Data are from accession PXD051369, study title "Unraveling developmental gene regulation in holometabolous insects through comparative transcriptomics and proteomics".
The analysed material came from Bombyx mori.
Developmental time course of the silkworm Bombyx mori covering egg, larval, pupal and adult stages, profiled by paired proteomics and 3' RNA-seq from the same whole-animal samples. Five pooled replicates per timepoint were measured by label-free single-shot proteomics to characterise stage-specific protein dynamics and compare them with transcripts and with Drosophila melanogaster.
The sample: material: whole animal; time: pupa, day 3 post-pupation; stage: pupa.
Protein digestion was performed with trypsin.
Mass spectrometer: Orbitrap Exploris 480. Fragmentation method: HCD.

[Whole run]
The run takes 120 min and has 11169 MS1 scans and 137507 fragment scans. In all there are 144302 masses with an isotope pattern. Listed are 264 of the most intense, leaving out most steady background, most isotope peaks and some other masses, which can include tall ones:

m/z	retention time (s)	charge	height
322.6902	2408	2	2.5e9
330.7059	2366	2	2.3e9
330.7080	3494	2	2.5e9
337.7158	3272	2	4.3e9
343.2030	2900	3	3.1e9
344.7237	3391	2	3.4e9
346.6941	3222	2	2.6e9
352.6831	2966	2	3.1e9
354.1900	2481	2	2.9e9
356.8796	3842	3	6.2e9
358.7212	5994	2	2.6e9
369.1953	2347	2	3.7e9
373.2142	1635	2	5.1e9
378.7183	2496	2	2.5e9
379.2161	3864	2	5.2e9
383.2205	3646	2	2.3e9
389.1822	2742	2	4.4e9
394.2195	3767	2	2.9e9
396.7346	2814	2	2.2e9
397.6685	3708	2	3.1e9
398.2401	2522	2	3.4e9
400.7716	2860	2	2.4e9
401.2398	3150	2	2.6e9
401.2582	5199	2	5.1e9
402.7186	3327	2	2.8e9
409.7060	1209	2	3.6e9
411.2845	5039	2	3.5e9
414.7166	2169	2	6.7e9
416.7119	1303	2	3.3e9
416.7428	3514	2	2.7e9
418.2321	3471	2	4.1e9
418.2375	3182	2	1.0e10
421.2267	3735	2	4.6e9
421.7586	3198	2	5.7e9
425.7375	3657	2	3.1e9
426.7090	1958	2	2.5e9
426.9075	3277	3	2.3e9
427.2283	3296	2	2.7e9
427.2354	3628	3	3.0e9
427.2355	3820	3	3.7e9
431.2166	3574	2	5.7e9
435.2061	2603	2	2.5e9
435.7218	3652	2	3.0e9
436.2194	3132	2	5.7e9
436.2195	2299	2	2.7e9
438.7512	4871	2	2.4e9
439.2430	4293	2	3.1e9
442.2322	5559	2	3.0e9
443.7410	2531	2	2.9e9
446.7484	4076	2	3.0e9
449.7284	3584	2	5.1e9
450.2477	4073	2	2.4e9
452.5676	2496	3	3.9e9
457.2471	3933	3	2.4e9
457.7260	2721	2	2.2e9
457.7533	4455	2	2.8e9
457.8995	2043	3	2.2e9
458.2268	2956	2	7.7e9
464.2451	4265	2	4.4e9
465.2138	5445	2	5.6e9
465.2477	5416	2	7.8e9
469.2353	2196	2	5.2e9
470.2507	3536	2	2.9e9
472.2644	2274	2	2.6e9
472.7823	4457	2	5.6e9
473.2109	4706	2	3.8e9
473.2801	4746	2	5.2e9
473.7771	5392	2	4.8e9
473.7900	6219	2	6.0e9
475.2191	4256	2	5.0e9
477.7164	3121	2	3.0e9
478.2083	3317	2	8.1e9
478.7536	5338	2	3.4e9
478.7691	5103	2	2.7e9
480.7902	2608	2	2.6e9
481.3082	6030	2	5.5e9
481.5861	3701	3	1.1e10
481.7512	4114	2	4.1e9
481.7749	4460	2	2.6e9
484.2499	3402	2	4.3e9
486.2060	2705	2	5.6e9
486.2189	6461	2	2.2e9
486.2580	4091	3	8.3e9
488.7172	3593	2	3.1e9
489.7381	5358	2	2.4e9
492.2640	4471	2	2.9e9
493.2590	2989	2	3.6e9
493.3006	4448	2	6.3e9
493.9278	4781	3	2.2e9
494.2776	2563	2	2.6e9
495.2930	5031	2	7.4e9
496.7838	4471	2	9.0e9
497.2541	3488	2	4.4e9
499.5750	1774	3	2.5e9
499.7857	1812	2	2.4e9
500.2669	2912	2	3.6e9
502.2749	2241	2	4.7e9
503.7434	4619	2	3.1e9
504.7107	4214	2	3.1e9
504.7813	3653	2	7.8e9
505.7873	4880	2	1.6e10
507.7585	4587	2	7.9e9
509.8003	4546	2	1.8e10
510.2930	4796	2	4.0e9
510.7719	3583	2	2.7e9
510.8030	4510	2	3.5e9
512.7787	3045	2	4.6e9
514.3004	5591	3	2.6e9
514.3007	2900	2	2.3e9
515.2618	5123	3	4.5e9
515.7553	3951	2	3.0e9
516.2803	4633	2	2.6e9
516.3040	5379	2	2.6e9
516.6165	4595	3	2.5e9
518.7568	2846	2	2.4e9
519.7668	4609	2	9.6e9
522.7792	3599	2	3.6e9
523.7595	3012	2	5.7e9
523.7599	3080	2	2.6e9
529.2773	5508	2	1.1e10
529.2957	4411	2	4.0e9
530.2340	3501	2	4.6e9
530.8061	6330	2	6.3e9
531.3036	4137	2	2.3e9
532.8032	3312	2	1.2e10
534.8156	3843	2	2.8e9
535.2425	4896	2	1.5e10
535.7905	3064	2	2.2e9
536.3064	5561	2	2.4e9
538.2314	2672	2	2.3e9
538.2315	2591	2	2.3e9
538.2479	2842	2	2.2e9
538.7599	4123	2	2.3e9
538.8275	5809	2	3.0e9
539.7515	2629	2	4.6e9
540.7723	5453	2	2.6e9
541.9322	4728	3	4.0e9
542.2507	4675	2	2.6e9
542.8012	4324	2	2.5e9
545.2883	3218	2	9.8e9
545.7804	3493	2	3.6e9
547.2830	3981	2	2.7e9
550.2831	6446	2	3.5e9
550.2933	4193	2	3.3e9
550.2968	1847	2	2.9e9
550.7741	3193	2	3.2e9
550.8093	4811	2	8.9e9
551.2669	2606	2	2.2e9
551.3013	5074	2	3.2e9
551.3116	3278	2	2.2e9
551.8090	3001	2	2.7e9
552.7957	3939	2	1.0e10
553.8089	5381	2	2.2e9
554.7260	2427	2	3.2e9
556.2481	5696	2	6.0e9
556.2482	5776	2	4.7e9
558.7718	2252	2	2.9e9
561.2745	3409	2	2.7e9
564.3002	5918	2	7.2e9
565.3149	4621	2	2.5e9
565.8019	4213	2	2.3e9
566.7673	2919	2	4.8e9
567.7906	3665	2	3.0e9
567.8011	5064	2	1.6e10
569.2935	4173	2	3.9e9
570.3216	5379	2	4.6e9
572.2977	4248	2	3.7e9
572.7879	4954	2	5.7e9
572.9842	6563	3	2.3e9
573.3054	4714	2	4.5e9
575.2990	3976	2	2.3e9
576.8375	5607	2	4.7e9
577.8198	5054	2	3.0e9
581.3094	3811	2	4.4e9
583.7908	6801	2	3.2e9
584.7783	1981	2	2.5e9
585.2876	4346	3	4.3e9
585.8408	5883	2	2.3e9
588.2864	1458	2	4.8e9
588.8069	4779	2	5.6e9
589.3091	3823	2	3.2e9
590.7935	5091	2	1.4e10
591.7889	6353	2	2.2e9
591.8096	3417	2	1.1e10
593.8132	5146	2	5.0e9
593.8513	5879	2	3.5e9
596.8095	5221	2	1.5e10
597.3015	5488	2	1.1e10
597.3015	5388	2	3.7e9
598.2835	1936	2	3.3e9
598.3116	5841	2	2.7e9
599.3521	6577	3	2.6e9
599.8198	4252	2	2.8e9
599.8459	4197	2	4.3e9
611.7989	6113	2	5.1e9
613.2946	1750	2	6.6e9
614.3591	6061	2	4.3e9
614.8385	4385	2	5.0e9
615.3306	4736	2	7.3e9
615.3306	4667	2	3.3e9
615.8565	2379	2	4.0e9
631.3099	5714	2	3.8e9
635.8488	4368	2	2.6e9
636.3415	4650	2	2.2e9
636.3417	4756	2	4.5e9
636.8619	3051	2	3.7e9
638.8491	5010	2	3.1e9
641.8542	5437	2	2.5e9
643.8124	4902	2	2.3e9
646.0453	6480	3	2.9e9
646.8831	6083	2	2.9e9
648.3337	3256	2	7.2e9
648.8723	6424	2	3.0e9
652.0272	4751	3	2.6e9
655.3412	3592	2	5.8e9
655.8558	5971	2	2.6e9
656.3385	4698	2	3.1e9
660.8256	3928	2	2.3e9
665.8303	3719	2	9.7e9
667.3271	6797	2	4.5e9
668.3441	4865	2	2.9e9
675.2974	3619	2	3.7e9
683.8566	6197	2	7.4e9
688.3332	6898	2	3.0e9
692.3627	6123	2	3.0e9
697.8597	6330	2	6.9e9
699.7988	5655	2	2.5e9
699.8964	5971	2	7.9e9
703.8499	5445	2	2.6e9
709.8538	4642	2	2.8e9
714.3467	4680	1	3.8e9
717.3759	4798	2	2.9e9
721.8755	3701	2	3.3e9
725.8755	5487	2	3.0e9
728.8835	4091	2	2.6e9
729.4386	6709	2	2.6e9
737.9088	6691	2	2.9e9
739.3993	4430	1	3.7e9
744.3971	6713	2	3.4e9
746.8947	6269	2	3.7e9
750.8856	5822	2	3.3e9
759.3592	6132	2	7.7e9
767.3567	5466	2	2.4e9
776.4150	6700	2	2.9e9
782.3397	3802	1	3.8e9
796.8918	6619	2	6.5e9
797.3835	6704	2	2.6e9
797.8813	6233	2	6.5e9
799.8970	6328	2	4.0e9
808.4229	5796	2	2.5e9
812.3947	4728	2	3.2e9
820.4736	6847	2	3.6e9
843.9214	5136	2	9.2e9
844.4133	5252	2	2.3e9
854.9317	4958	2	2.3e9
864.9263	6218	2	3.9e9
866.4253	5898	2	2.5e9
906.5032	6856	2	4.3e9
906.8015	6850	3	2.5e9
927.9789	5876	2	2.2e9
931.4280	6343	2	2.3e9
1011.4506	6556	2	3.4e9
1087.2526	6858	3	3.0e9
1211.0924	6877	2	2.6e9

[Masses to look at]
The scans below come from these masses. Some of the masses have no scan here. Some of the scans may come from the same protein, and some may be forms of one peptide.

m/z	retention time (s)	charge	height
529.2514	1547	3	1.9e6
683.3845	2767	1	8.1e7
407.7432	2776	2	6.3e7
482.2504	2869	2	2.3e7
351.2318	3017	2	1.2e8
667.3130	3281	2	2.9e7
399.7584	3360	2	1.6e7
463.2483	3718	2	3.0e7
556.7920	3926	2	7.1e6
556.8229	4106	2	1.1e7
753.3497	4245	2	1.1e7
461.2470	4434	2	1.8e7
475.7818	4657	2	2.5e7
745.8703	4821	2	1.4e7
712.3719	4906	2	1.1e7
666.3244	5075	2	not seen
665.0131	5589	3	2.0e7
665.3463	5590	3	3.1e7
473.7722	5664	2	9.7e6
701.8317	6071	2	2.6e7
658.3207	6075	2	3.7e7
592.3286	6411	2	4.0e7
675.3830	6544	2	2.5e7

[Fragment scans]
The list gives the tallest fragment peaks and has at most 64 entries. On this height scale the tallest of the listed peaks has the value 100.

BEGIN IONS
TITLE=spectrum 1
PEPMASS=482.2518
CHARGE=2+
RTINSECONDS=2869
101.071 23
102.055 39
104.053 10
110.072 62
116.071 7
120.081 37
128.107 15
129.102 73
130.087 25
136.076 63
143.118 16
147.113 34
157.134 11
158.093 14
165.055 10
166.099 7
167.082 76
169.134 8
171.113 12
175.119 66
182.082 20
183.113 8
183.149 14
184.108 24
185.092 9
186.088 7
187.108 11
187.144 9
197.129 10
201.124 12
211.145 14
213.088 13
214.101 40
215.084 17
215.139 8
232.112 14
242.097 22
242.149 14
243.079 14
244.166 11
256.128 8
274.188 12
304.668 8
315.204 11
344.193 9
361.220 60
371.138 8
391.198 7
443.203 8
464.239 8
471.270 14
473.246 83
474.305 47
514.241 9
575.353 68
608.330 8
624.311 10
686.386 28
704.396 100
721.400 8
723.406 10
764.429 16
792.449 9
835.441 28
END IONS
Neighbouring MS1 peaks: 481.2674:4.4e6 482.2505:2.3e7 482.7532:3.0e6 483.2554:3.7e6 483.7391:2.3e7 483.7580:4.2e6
Candidate peptides:
1) QMETLSVR (confidence 99%)
Peak assignments:
- a1, 101.071
- immonium E, 102.055
- immonium M, 104.053
- y1-NH3, 158.093
- y1, 175.119
- int LS-H2O, 183.113
- int SV, 187.108
- int TL-CO, 187.144
- int TL-H2O, 197.129
- int LS, 201.124
- int TL, 215.139
- a2, 232.112
- b2-H2O, 242.097
- b2-NH3, 243.079
- y2, 274.188
- y3-NH3, 344.193
- y3, 361.220
- b3-H2O, 371.138
- prec-H2O++, 473.246
- y4, 474.305
- y5, 575.353
- y6-H2O, 686.386
- y6, 704.396
- y7, 835.441

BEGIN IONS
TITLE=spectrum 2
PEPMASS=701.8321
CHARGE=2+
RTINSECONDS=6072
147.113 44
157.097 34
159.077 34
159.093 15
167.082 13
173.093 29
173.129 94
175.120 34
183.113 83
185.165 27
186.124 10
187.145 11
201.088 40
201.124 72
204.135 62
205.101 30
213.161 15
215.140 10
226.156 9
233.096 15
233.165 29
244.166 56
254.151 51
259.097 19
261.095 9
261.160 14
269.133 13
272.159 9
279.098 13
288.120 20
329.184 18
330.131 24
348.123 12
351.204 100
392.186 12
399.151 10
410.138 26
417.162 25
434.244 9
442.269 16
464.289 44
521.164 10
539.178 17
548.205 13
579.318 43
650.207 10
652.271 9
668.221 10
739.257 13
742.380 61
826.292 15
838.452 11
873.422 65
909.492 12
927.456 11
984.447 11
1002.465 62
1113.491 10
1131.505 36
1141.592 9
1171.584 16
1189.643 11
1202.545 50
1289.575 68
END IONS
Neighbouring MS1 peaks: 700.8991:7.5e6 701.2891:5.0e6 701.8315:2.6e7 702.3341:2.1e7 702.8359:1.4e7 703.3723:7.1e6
Candidate peptides:
1) ISAEEMYDIFGK (confidence 99%)
Peak assignments:
- y1, 147.113
- int SA, 159.077
- int AE-CO, 173.093
- a2, 173.129
- b2-H2O, 183.113
- y2-H2O, 186.124
- int AE, 201.088
- b2, 201.124
- y2, 204.135
- int IF-CO, 233.165
- a3, 244.166
- b3-H2O, 254.151
- int IF, 261.160
- b3, 272.159
- int YD, 279.098
- int SAE, 288.120
- int AEE, 330.131
- y3, 351.204
- int YDI, 392.186
- int MYD, 410.138
- int SAEE, 417.162
- y4, 464.289
- y5, 579.318
- y6, 742.380
- y7, 873.422
- y8-H2O, 984.447
- y8, 1002.465
- y9-H2O, 1113.491
- y9, 1131.505
- y10, 1202.545
- y11, 1289.575

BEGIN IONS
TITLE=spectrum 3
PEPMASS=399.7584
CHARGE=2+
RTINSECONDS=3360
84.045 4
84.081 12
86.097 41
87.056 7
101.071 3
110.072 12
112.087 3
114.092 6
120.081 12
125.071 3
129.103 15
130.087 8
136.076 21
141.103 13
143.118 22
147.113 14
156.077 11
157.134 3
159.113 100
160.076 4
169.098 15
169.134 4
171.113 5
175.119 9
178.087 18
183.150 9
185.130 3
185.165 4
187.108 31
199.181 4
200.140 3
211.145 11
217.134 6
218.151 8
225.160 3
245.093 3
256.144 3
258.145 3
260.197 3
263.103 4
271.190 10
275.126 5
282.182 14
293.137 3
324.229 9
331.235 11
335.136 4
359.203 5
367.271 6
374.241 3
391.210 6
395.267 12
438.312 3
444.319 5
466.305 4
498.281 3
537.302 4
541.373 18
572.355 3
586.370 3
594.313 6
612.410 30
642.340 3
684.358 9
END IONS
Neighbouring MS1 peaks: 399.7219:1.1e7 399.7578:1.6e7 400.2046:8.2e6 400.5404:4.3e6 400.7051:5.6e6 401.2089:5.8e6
Candidate peptides:
1) SVAPLLAK (confidence 99%)
Peak assignments:
- immonium K-NH3, 84.081
- immonium L/I, 86.097
- y1-H2O, 129.103
- y1-NH3, 130.087
- int VA-CO, 143.118
- y1, 147.113
- int LA-CO, 157.134
- a2, 159.113
- b2-H2O, 169.098
- int VA, 171.113
- int PL-CO, 183.150
- int LA, 185.130
- b2, 187.108
- y2-H2O, 200.140
- int PL, 211.145
- y2, 218.151
- b3, 258.145
- y5++, 271.190
- int APL, 282.182
- int PLL, 324.229
- y3, 331.235
- int APLL, 395.267
- y4, 444.319
- y5, 541.373
- y6, 612.410

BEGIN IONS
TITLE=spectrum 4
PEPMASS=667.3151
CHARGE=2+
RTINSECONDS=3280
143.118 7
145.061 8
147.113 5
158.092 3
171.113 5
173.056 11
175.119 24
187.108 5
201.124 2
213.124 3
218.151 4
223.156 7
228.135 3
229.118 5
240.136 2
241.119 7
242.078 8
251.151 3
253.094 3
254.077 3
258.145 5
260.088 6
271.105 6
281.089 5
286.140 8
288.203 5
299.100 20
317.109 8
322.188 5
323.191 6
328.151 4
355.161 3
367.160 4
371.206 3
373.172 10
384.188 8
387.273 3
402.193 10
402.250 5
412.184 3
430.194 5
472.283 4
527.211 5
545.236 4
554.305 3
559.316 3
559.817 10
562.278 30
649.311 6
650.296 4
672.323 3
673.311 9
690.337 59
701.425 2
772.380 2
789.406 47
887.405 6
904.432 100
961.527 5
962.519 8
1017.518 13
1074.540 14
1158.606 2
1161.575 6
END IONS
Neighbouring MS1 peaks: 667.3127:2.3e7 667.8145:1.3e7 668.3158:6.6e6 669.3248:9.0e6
Candidate peptides:
1) GDSGLDVQC(+57.02)NLR (confidence 99%)
Peak assignments:
- int GL-CO, 143.118
- a2, 145.061
- y1-NH3, 158.092
- int GL, 171.113
- b2, 173.056
- y1, 175.119
- int LD-CO, 201.124
- int VQ, 228.135
- int LD, 229.118
- int SGL-H2O, 240.136
- b3-H2O, 242.078
- int SGL, 258.145
- b3, 260.088
- int GLD, 286.140
- y2, 288.203
- b4-H2O, 299.100
- b4, 317.109
- int DSGL, 373.172
- y3, 402.250
- b5-H2O, 412.184
- b5, 430.194
- b6-H2O, 527.211
- y4, 562.278
- y5-NH3, 673.311
- y5, 690.337
- y6-NH3, 772.380
- y6, 789.406
- y7-NH3, 887.405
- y7, 904.432
- y8, 1017.518
- y9, 1074.540
- y10, 1161.575

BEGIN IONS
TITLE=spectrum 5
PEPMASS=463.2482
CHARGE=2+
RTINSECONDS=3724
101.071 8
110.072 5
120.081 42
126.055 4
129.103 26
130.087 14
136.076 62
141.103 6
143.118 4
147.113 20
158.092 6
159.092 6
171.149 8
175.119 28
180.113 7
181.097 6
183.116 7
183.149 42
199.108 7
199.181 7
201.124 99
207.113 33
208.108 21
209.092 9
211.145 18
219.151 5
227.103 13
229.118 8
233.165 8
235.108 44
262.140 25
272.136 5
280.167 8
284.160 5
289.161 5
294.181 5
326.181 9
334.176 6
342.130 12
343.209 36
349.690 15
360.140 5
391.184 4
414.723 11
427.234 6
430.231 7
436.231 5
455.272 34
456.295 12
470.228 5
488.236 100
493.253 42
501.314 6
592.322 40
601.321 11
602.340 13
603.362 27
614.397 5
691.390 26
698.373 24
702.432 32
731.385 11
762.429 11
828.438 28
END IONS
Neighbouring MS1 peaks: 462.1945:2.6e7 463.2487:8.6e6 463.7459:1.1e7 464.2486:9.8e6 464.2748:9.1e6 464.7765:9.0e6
Candidate peptides:
1) YAVVGFGGR (confidence 99%)
Peak assignments:
- immonium F, 120.081
- immonium Y, 136.076
- y1-NH3, 158.092
- y1, 175.119
- a2, 207.113
- b2, 235.108
- y3-NH3, 272.136
- y3, 289.161
- b3, 334.176
- y4, 436.231
- y5, 493.253
- y6, 592.322
- y7, 691.390
- y8, 762.429

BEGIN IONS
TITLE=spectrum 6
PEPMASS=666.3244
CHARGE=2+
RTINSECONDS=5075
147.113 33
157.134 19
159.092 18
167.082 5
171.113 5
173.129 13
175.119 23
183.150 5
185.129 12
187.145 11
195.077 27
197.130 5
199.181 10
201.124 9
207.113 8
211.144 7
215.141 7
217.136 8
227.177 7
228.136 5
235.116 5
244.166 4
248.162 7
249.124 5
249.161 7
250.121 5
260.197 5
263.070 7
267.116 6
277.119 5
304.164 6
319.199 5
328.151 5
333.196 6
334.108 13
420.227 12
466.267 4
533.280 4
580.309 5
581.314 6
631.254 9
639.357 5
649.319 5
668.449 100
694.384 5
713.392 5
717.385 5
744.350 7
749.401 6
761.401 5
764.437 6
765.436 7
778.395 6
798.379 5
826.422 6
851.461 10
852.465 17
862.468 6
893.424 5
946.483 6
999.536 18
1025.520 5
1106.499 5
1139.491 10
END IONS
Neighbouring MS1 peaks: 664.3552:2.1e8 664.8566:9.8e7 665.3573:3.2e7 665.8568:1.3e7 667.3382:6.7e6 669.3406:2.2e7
Candidate peptides:
1) ADM(+15.99)FSALNFATK (confidence 90%)
Peak assignments:
- y1, 147.113
- y2, 248.162
- y3, 319.199
- b3, 334.108
- y4, 466.267
- y5, 580.309
- y7, 764.437
- y8, 851.461

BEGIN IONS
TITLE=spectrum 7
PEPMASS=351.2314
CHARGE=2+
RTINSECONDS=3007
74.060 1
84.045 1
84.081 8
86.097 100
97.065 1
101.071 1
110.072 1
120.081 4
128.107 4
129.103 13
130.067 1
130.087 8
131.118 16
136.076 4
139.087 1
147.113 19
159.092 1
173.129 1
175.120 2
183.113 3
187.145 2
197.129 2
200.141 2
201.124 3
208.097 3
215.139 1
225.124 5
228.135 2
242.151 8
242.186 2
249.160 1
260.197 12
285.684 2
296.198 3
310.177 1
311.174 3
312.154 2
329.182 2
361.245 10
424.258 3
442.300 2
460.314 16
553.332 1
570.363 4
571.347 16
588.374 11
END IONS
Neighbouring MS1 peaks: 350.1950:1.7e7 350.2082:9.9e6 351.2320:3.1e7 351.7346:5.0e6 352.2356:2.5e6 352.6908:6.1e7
Candidate peptides: no reliable match

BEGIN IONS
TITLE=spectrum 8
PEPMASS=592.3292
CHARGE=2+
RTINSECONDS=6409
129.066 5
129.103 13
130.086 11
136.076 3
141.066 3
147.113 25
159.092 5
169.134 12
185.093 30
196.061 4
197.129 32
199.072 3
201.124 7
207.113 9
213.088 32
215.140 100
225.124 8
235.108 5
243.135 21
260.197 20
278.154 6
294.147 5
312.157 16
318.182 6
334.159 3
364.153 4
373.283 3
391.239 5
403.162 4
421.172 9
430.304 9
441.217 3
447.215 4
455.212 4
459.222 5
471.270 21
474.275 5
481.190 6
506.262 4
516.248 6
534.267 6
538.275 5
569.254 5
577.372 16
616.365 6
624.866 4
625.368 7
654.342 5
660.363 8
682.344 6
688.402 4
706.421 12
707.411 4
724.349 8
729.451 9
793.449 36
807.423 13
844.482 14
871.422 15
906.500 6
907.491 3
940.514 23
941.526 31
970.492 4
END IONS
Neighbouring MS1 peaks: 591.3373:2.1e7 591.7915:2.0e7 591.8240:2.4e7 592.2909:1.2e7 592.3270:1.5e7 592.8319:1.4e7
Candidate peptides:
1) ELPDIENLLK (confidence 90%)
2) ELFSEFGILK selected as M+1 (confidence 5%)
Peak assignments (best match):
- y1-H2O, 129.103
- y1-NH3, 130.086
- y1, 147.113
- a2, 215.140
- b2-H2O, 225.124
- b2, 243.135
- y2, 260.197
- y3, 373.283
- b4, 455.212
- y8++, 471.270
- int PDIEN, 569.254
- y5, 616.365
- int PDIENL, 682.344
- y6, 729.451
- y7, 844.482
- y8, 941.526
Likely interfering peptide: DPVFWM(+15.99)IMK, charge 2, m/z 591.79; its peaks: b2 213.088, y2 278.154, b3 312.157, y3 391.239, b4 459.222, y4 538.275, y5 724.349, y6 871.422, y7 970.492

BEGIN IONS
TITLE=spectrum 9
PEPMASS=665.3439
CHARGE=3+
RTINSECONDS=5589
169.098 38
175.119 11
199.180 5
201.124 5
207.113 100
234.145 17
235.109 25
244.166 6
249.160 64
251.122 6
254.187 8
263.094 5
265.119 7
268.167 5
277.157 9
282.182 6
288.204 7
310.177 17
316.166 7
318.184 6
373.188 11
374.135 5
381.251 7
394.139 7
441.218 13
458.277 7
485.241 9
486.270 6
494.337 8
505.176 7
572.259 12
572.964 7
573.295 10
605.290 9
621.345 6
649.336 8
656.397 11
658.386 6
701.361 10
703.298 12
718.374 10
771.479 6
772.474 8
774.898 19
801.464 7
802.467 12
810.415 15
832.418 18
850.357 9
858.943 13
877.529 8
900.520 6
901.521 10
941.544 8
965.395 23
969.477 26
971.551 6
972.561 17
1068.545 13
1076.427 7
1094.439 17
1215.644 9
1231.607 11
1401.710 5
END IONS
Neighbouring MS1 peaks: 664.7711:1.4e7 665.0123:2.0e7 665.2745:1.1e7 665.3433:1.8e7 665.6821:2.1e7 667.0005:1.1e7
Candidate peptides:
1) YIPAFGLYVHNLNQESK selected as M+1 (confidence 99%)
Peak assignments:
- y2, 234.145
- a2, 249.160
- b2, 277.157
- int IPA, 282.182
- int PAF, 316.166
- int FGL, 318.184
- int PAFG, 373.188
- y8++, 485.241
- int PAFGL, 486.270
- y15+++, 572.964
- y15+++ 13C, 573.295
- y5, 605.290
- a6, 621.345
- b6, 649.336
- y12++, 701.361
- y6, 718.374
- y13++, 774.898
- y14++, 810.415
- y7, 832.418
- y15++, 858.943
- y8, 969.477
- y9, 1068.545
- y10, 1231.607
- y12, 1401.710

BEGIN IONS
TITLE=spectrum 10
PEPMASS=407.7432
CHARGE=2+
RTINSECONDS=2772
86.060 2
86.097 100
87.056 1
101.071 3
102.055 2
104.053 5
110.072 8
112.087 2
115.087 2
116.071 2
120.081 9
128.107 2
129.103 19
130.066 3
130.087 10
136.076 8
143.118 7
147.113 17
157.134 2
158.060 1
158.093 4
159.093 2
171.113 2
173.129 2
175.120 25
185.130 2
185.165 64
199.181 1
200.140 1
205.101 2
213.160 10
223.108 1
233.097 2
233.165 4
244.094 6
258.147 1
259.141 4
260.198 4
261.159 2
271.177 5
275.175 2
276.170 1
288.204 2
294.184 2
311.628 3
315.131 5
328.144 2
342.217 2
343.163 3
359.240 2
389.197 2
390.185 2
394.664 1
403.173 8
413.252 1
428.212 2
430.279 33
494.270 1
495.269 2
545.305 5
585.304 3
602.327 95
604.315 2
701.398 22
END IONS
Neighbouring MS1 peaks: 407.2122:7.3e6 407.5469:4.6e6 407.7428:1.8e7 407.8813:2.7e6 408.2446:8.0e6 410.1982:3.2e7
Candidate peptides:
1) LVGDAALR (confidence 99%)
Peak assignments:
- immonium L/I, 86.097
- immonium R-NH3, 112.087
- int AL-CO, 157.134
- y1-NH3, 158.093
- y1, 175.120
- int AL, 185.130
- a2, 185.165
- b2, 213.160
- int GDA, 244.094
- y2-NH3, 271.177
- y2, 288.204
- int GDAA, 315.131
- y3-NH3, 342.217
- int VGDA, 343.163
- y3, 359.240
- y4-NH3, 413.252
- y4, 430.279
- y5, 545.305
- y6-NH3, 585.304
- y6, 602.327
- y7, 701.398

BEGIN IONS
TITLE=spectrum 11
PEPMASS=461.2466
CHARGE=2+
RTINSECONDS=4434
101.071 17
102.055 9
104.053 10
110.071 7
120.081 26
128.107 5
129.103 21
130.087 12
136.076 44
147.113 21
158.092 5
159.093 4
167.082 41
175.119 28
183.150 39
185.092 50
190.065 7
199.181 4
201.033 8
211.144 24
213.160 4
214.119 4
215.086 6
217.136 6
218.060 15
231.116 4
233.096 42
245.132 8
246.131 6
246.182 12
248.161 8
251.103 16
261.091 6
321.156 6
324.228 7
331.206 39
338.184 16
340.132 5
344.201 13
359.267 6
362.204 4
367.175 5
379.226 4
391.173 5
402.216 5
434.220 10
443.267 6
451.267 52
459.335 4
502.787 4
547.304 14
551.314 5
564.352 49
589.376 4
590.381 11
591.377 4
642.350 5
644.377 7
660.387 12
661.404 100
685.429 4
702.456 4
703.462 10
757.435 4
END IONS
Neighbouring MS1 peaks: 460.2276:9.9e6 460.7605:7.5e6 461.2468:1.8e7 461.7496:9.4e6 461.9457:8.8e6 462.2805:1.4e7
Candidate peptides:
1) EMPLLYR (confidence 90%)
Peak assignments:
- a1, 102.055
- immonium M, 104.053
- immonium Y, 136.076
- y1-NH3, 158.092
- y1, 175.119
- int PL-CO, 183.150
- int PL, 211.144
- a2, 233.096
- b2, 261.091
- y2-NH3, 321.156
- int PLL, 324.228
- y5++, 331.206
- y2, 338.184
- b3-H2O, 340.132
- y3, 451.267
- y4, 564.352
- y5-NH3, 644.377
- y5, 661.404
Likely interfering peptide: YPLIGAMR, charge 2, m/z 460.75; its peaks: y4 434.220, y5 547.304, y6 660.387, y7 757.435

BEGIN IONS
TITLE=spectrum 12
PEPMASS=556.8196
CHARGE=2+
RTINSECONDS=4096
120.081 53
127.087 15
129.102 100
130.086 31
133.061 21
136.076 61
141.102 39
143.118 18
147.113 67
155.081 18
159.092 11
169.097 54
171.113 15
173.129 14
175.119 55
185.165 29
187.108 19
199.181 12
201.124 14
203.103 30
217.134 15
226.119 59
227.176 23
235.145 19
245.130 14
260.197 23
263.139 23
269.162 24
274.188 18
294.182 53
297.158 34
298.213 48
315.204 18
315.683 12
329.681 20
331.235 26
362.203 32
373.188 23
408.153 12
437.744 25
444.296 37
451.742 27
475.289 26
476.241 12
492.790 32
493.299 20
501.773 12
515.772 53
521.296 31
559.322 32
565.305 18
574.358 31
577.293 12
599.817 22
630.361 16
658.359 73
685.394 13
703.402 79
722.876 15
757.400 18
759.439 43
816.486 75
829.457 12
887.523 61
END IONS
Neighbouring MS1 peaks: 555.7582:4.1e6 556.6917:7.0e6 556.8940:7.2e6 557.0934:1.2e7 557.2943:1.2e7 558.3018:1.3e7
Candidate peptides:
1) AGPAIEVLGSAK (confidence 99%)
Peak assignments:
- y1-H2O, 129.102
- y1-NH3, 130.086
- y1, 147.113
- y2-NH3, 201.124
- b3, 226.119
- a4, 269.162
- b4, 297.158
- y4, 362.203
- y5, 475.289
- y10++, 492.790
- y11++, 521.296
- y6, 574.358
- y7-H2O, 685.394
- y7, 703.402
- y8, 816.486
- y9, 887.523
Likely interfering peptide: RLNHHPFQVSIDVM(+15.99)SDKTVDAVVR, charge 5, m/z 556.69; its peaks: y1 175.119, y2 274.188, y4 444.296, y5 559.322, b5 658.359, y7 759.439

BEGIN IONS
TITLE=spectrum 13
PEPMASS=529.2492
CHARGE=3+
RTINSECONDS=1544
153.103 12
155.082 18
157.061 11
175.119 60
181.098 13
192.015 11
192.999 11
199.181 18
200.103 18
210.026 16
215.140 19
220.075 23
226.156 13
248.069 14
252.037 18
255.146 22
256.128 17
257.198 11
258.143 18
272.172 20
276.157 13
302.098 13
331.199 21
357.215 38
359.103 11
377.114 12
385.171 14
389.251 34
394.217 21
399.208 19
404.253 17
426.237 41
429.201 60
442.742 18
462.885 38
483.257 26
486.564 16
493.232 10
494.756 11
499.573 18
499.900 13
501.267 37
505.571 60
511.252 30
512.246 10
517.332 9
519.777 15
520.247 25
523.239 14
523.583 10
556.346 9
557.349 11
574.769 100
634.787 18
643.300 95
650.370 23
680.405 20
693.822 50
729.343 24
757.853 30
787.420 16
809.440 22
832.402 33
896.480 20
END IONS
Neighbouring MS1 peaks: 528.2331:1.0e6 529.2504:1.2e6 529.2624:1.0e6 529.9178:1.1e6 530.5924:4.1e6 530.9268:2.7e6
Candidate peptides:
1) AGATHC(+57.02)RPC(+57.02)ADTLR (confidence 99%)
Peak assignments:
- y1, 175.119
- b3, 200.103
- y3, 389.251
- y11+++, 462.885
- y12+++, 486.564
- y8++, 494.756
- y13+++, 505.571
- y9++, 574.769
- y10-NH3++, 634.787
- y10++, 643.300
- y11++, 693.822
- y12++, 729.343
- y13++, 757.853
- y7, 832.402
Likely interfering peptide: C(+57.02)SEYLKEK, charge 2, m/z 528.76; its peaks: b2 248.069, y2 276.157, b3 377.114, y3 404.253, y4 517.332, y6 809.440, y7 896.480

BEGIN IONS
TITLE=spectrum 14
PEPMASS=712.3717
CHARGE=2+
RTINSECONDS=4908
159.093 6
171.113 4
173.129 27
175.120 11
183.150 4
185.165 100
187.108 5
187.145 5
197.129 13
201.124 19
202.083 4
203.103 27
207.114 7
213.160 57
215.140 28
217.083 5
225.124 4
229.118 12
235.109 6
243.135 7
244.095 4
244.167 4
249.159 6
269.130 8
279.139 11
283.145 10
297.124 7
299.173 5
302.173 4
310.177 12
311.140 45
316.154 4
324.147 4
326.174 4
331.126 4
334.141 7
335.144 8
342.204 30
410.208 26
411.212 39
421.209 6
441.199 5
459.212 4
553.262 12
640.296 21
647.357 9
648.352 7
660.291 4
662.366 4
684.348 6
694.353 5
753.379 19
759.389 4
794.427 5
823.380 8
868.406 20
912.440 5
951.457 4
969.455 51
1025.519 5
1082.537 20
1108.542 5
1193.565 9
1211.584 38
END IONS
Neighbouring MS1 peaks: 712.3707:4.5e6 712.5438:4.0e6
Candidate peptides:
1) LVEITDLSNEYK (confidence 99%)
Peak assignments:
- int LS-CO, 173.129
- a2, 185.165
- int IT-CO, 187.145
- int IT-H2O, 197.129
- int LS, 201.124
- int SN, 202.083
- b2, 213.160
- int IT, 215.140
- int TD, 217.083
- int EI-H2O, 225.124
- int VE, 229.118
- int EI, 243.135
- int NE, 244.095
- y2, 310.177
- int DLS, 316.154
- int SNE, 331.126
- b3, 342.204
- y3-H2O, 421.209
- int EITD, 459.212
- y4, 553.262
- y5, 640.296
- y6, 753.379
- y7, 868.406
- y8, 969.455
- y9, 1082.537
- y10-H2O, 1193.565
- y10, 1211.584

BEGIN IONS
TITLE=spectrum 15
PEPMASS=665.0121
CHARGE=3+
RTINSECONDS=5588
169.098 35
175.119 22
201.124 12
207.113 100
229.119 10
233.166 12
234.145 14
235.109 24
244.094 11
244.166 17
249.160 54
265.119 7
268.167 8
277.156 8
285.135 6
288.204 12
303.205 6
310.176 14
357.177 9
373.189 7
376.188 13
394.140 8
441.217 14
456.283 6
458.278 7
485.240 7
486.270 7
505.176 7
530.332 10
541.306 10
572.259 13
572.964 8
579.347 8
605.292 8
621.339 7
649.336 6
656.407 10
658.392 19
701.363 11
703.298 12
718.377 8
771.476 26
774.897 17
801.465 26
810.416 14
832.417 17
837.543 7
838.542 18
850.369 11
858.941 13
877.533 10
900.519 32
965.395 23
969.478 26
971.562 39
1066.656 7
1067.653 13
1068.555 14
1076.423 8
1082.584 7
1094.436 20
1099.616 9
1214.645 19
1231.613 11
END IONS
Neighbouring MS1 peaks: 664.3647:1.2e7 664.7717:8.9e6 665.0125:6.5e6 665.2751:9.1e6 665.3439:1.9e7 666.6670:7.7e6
Candidate peptides:
1) YIPAFGLYVHNLNQESK (confidence 99%)
Peak assignments:
- y2, 234.145
- a2, 249.160
- b2, 277.156
- int PAFG, 373.189
- y8++, 485.240
- int PAFGL, 486.270
- y15+++, 572.964
- y5, 605.292
- a6, 621.339
- b6, 649.336
- y12++, 701.363
- y6, 718.377
- y13++, 774.897
- y14++, 810.416
- y7, 832.417
- y15++, 858.941
- y8, 969.478
- y9, 1068.555
- y10, 1231.613

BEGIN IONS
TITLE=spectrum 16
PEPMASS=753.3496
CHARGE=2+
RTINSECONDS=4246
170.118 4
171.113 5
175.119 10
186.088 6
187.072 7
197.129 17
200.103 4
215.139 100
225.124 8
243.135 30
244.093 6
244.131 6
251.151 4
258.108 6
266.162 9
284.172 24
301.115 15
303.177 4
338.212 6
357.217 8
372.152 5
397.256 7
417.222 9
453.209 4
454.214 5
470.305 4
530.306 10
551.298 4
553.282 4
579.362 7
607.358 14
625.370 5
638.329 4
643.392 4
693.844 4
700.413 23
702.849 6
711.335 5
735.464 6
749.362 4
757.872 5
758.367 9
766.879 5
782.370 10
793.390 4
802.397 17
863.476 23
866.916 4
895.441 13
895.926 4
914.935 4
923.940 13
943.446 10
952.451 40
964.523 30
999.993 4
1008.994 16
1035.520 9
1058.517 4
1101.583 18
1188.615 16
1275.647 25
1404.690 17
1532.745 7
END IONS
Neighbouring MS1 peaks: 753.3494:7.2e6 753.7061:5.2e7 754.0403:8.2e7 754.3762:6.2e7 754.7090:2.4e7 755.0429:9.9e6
Candidate peptides:
1) ANDFYIAGESYAGK (confidence 90%)
Peak assignments:
- b2, 186.088
- b3, 301.115
- y7, 711.335
- y8, 782.370
- y10, 1058.517
Likely interfering peptide: EILGGGEAQESSHTYGLLNQR, charge 3, m/z 753.71; its peaks: y1 175.119, b2 243.135, y2 303.177, y3 417.222, y4 530.306, y5 643.392, y6 700.413, y7 863.476, y8 964.523, y9 1101.583, y10 1188.615, y11 1275.647, y12 1404.690, y13 1532.745

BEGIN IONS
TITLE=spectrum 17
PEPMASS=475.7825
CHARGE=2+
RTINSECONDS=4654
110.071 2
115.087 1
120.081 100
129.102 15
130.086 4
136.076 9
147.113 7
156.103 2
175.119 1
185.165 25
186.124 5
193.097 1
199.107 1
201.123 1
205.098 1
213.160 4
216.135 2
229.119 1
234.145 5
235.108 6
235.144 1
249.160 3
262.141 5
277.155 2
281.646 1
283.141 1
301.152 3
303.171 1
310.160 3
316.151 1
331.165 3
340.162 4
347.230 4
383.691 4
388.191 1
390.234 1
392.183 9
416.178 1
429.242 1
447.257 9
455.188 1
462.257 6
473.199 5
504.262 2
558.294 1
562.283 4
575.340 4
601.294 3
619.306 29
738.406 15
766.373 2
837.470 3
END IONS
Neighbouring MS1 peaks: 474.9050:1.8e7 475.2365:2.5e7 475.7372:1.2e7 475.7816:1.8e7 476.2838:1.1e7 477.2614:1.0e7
Candidate peptides:
1) LVYIDLSK (confidence 99%)
Peak assignments:
- y1-H2O, 129.102
- y1-NH3, 130.086
- immonium Y, 136.076
- y1, 147.113
- a2, 185.165
- b2, 213.160
- y2-H2O, 216.135
- y2, 234.145
- int DLS, 316.151
- y3, 347.230
- int YID, 392.183
- y4, 462.257
- y5, 575.340
- y6, 738.406
- y7, 837.470

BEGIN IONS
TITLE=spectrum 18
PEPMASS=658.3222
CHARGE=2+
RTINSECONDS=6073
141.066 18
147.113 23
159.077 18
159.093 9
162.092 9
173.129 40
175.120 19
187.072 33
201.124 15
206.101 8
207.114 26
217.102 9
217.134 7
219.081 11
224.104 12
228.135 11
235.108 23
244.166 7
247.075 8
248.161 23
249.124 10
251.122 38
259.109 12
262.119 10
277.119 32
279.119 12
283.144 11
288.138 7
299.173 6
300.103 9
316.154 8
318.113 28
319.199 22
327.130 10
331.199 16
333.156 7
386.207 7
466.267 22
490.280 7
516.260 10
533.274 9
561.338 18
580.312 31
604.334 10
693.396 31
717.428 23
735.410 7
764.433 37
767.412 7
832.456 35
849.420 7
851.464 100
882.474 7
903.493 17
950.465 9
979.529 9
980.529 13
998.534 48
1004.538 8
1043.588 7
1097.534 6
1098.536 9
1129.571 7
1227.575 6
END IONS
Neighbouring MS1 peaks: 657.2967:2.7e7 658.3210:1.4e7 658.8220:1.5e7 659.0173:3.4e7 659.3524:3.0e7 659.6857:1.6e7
Compared with scan 6, the neutral mass is about 16.00 Da lighter. Recurring here: scan 6's y1, y2, y3, y4, y5, y7 and y8.
Candidate peptides:
1) ADMFSALNFATK (confidence 99%)
Peak assignments:
- y1, 147.113
- a2, 159.077
- b2, 187.072
- int FS-CO, 207.114
- int DM-CO, 219.081
- int LN, 228.135
- int FS, 235.108
- int DM, 247.075
- y2, 248.161
- int MF-CO, 251.122
- int NF, 262.119
- int MF, 279.119
- int ALN, 299.173
- b3-H2O, 300.103
- b3, 318.113
- y3, 319.199
- int NFA, 333.156
- int SALN, 386.207
- y4, 466.267
- y5, 580.312
- y6, 693.396
- y7, 764.433
- y8, 851.464
- y9-H2O, 980.529
- y9, 998.534
- y10, 1129.571
- y11-NH3, 1227.575

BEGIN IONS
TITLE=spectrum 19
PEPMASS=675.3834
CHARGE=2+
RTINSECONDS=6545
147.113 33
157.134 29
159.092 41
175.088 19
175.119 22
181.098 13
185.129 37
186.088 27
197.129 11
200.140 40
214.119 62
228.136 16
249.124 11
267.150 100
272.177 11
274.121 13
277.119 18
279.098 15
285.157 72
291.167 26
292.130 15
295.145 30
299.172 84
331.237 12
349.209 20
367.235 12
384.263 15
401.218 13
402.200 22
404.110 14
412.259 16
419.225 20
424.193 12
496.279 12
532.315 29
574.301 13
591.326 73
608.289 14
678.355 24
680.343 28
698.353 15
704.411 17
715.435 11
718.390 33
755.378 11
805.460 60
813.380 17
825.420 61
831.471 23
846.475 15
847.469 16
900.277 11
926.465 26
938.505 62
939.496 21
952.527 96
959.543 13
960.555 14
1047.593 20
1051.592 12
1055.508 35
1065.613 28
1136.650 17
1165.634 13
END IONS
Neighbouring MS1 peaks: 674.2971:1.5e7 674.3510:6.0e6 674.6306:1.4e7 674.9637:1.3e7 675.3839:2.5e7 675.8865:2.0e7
Candidate peptides:
1) IANILFSMELAK (confidence 90%)
Peak assignments:
- y1, 147.113
- a2, 157.134
- b2, 185.129
- y2-H2O, 200.140
- b3, 299.172
- y3, 331.237
- a4, 384.263
- b4, 412.259
- y5, 591.326
- y6, 678.355
- y7, 825.420
- y8, 938.505
- y9, 1051.592
- y10, 1165.634
Likely interfering peptide: VNALFTIPTAFR, charge 2, m/z 675.38; its peaks: y1 175.119, b2 214.119, b3 285.157, y6 704.411, y7 805.460, y8 952.527, y9 1065.613, y10 1136.650

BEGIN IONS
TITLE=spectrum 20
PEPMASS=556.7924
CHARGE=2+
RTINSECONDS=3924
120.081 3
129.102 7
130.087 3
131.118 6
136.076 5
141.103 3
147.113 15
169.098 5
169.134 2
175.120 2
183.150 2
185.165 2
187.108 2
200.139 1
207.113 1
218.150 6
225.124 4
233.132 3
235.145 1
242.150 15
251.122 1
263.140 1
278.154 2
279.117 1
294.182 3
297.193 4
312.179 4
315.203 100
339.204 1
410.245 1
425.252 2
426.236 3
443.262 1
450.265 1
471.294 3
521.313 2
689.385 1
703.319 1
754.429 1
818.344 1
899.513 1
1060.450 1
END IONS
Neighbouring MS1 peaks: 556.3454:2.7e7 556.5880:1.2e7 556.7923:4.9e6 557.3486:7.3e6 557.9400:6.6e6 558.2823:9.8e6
Candidate peptides:
1) ADATPWPAVGK (confidence 60%)
Peak assignments:
- y1-H2O, 129.102
- y1-NH3, 130.087
- y1, 147.113
- y2-NH3, 187.108
- y5, 471.294
- y7, 754.429

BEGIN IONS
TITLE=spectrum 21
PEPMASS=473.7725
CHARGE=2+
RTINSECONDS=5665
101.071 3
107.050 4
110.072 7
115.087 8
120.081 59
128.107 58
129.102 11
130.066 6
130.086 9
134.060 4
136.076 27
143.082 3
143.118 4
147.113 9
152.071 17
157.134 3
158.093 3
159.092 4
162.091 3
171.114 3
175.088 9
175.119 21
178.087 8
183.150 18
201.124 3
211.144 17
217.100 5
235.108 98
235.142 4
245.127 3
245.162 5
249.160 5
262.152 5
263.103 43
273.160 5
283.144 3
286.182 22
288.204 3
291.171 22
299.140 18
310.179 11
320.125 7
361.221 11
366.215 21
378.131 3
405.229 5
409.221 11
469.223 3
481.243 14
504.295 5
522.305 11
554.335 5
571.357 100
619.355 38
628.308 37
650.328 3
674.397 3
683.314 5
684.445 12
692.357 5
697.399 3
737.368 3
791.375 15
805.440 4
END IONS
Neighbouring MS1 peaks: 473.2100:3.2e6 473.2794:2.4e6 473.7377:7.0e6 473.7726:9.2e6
Candidate peptides:
1) DFLPLVSR (confidence 70%)
Peak assignments:
- immonium F, 120.081
- y1-NH3, 158.093
- y1, 175.119
- int LP-CO, 183.150
- int LP, 211.144
- a2, 235.108
- y2-NH3, 245.127
- y2, 262.152
- b2, 263.103
- y5++, 286.182
- y3, 361.221
- y5-NH3, 554.335
- y5, 571.357
- y6, 684.445

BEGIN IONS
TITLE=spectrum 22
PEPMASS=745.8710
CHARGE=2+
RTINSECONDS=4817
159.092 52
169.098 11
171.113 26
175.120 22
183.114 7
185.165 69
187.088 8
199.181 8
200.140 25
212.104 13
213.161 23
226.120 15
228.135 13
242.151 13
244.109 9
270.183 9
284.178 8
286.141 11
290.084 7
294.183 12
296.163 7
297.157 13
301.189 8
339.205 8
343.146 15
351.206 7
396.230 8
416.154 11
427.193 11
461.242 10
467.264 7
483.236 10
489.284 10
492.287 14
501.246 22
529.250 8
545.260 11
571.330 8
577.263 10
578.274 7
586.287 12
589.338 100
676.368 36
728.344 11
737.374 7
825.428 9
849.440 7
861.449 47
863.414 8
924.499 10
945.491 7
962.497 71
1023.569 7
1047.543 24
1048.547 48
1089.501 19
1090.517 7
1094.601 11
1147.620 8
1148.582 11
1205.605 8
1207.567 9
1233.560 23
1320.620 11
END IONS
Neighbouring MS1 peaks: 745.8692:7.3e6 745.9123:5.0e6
Candidate peptides:
1) GLDGWTGQSPPTFK (confidence 99%)
Peak assignments:
- immonium W, 159.092
- b2, 171.113
- b3, 286.141
- y2, 294.183
- int PPT, 296.163
- y4, 492.287
- a5, 501.246
- b5, 529.250
- y5-H2O, 571.330
- y5, 589.338
- y6, 676.368
- y8, 861.449
- y9, 962.497
- y10, 1148.582
- y11, 1205.605
- y12, 1320.620

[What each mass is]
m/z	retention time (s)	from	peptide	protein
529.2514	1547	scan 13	AGATHC(+57.02)RPC(+57.02)ADTLR	Vitellogenin domain-containing protein (A0A8R2M810)
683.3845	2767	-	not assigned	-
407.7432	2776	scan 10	LVGDAALR	Vitellogenin domain-containing protein (A0A8R2M810)
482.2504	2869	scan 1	QMETLSVR	Vitellogenin domain-containing protein (A0A8R2M810)
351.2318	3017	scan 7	not assigned	-
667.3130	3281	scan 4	GDSGLDVQC(+57.02)NLR	Vitellogenin domain-containing protein (A0A8R2M810)
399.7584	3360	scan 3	SVAPLLAK	Carboxypeptidase (A0A8R1WLL7)
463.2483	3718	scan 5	YAVVGFGGR	Vitellogenin domain-containing protein (A0A8R2M810)
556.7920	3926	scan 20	ADATPWPAVGK (uncertain)	Dihydropyrimidine dehydrogenase [NADP(+)] (A0A8R1WP71), if the peptide is right
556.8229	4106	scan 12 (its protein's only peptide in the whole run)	AGPAIEVLGSAK	CECB1 (rests on one peptide)
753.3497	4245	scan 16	ANDFYIAGESYAGK	Carboxypeptidase (A0A8R1WLL7)
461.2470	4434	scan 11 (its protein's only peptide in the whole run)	EMPLLYR	NADH dehydrogenase [ubiquinone] 1 beta subcomplex subunit 7 (A0A8R2R1T0) (rests on one peptide)
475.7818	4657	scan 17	LVYIDLSK	Vitellogenin domain-containing protein (A0A8R2M810)
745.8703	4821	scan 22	GLDGWTGQSPPTFK	Dihydropyrimidine dehydrogenase [NADP(+)] (A0A8R1WP71)
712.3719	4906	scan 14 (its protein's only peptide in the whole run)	LVEITDLSNEYK	Uncharacterized protein (A0A8R2AF52) (rests on one peptide)
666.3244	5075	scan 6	ADM(+15.99)FSALNFATK	Vitellogenin domain-containing protein (A0A8R2M810)
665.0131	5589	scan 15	YIPAFGLYVHNLNQESK	Carboxypeptidase (A0A8R1WLL7)
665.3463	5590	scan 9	YIPAFGLYVHNLNQESK selected as M+1	Carboxypeptidase (A0A8R1WLL7)
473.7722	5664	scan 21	DFLPLVSR (uncertain)	Dihydropyrimidine dehydrogenase [NADP(+)] (A0A8R1WP71), if the peptide is right
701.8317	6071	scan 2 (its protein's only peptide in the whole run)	ISAEEMYDIFGK	Splicing factor 3B subunit 6 (Q1HPU5) (rests on one peptide)
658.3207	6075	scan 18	ADMFSALNFATK	Vitellogenin domain-containing protein (A0A8R2M810)
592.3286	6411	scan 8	ELPDIENLLK	Dihydropyrimidine dehydrogenase [NADP(+)] (A0A8R1WP71)
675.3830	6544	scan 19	IANILFSMELAK	Restnol dehydrogenase (A0A8R2DNS9)

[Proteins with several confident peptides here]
- Scans 1, 4, 5, 6, 10, 13, 17 and 18: 7 peptides of Vitellogenin domain-containing protein (101743290, A0A8R2M810). These scans cover residues 3666-3673, 3697-3716, 3914-3922, 3967-3978, 4056-4063 and 4127-4140 of its 4169 residues.
- Scans 3, 9, 15 and 16: 3 peptides of Carboxypeptidase (101740827, A0A8R1WLL7). These scans cover residues 202-232 and 370-377 of its 471 residues.
- Scans 8 and 22: 2 peptides of Dihydropyrimidine dehydrogenase [NADP(+)] (A0A8R1WP71). These scans cover residues 8-17 and 838-851 of its 1028 residues. Scans 20 and 21 may belong here too.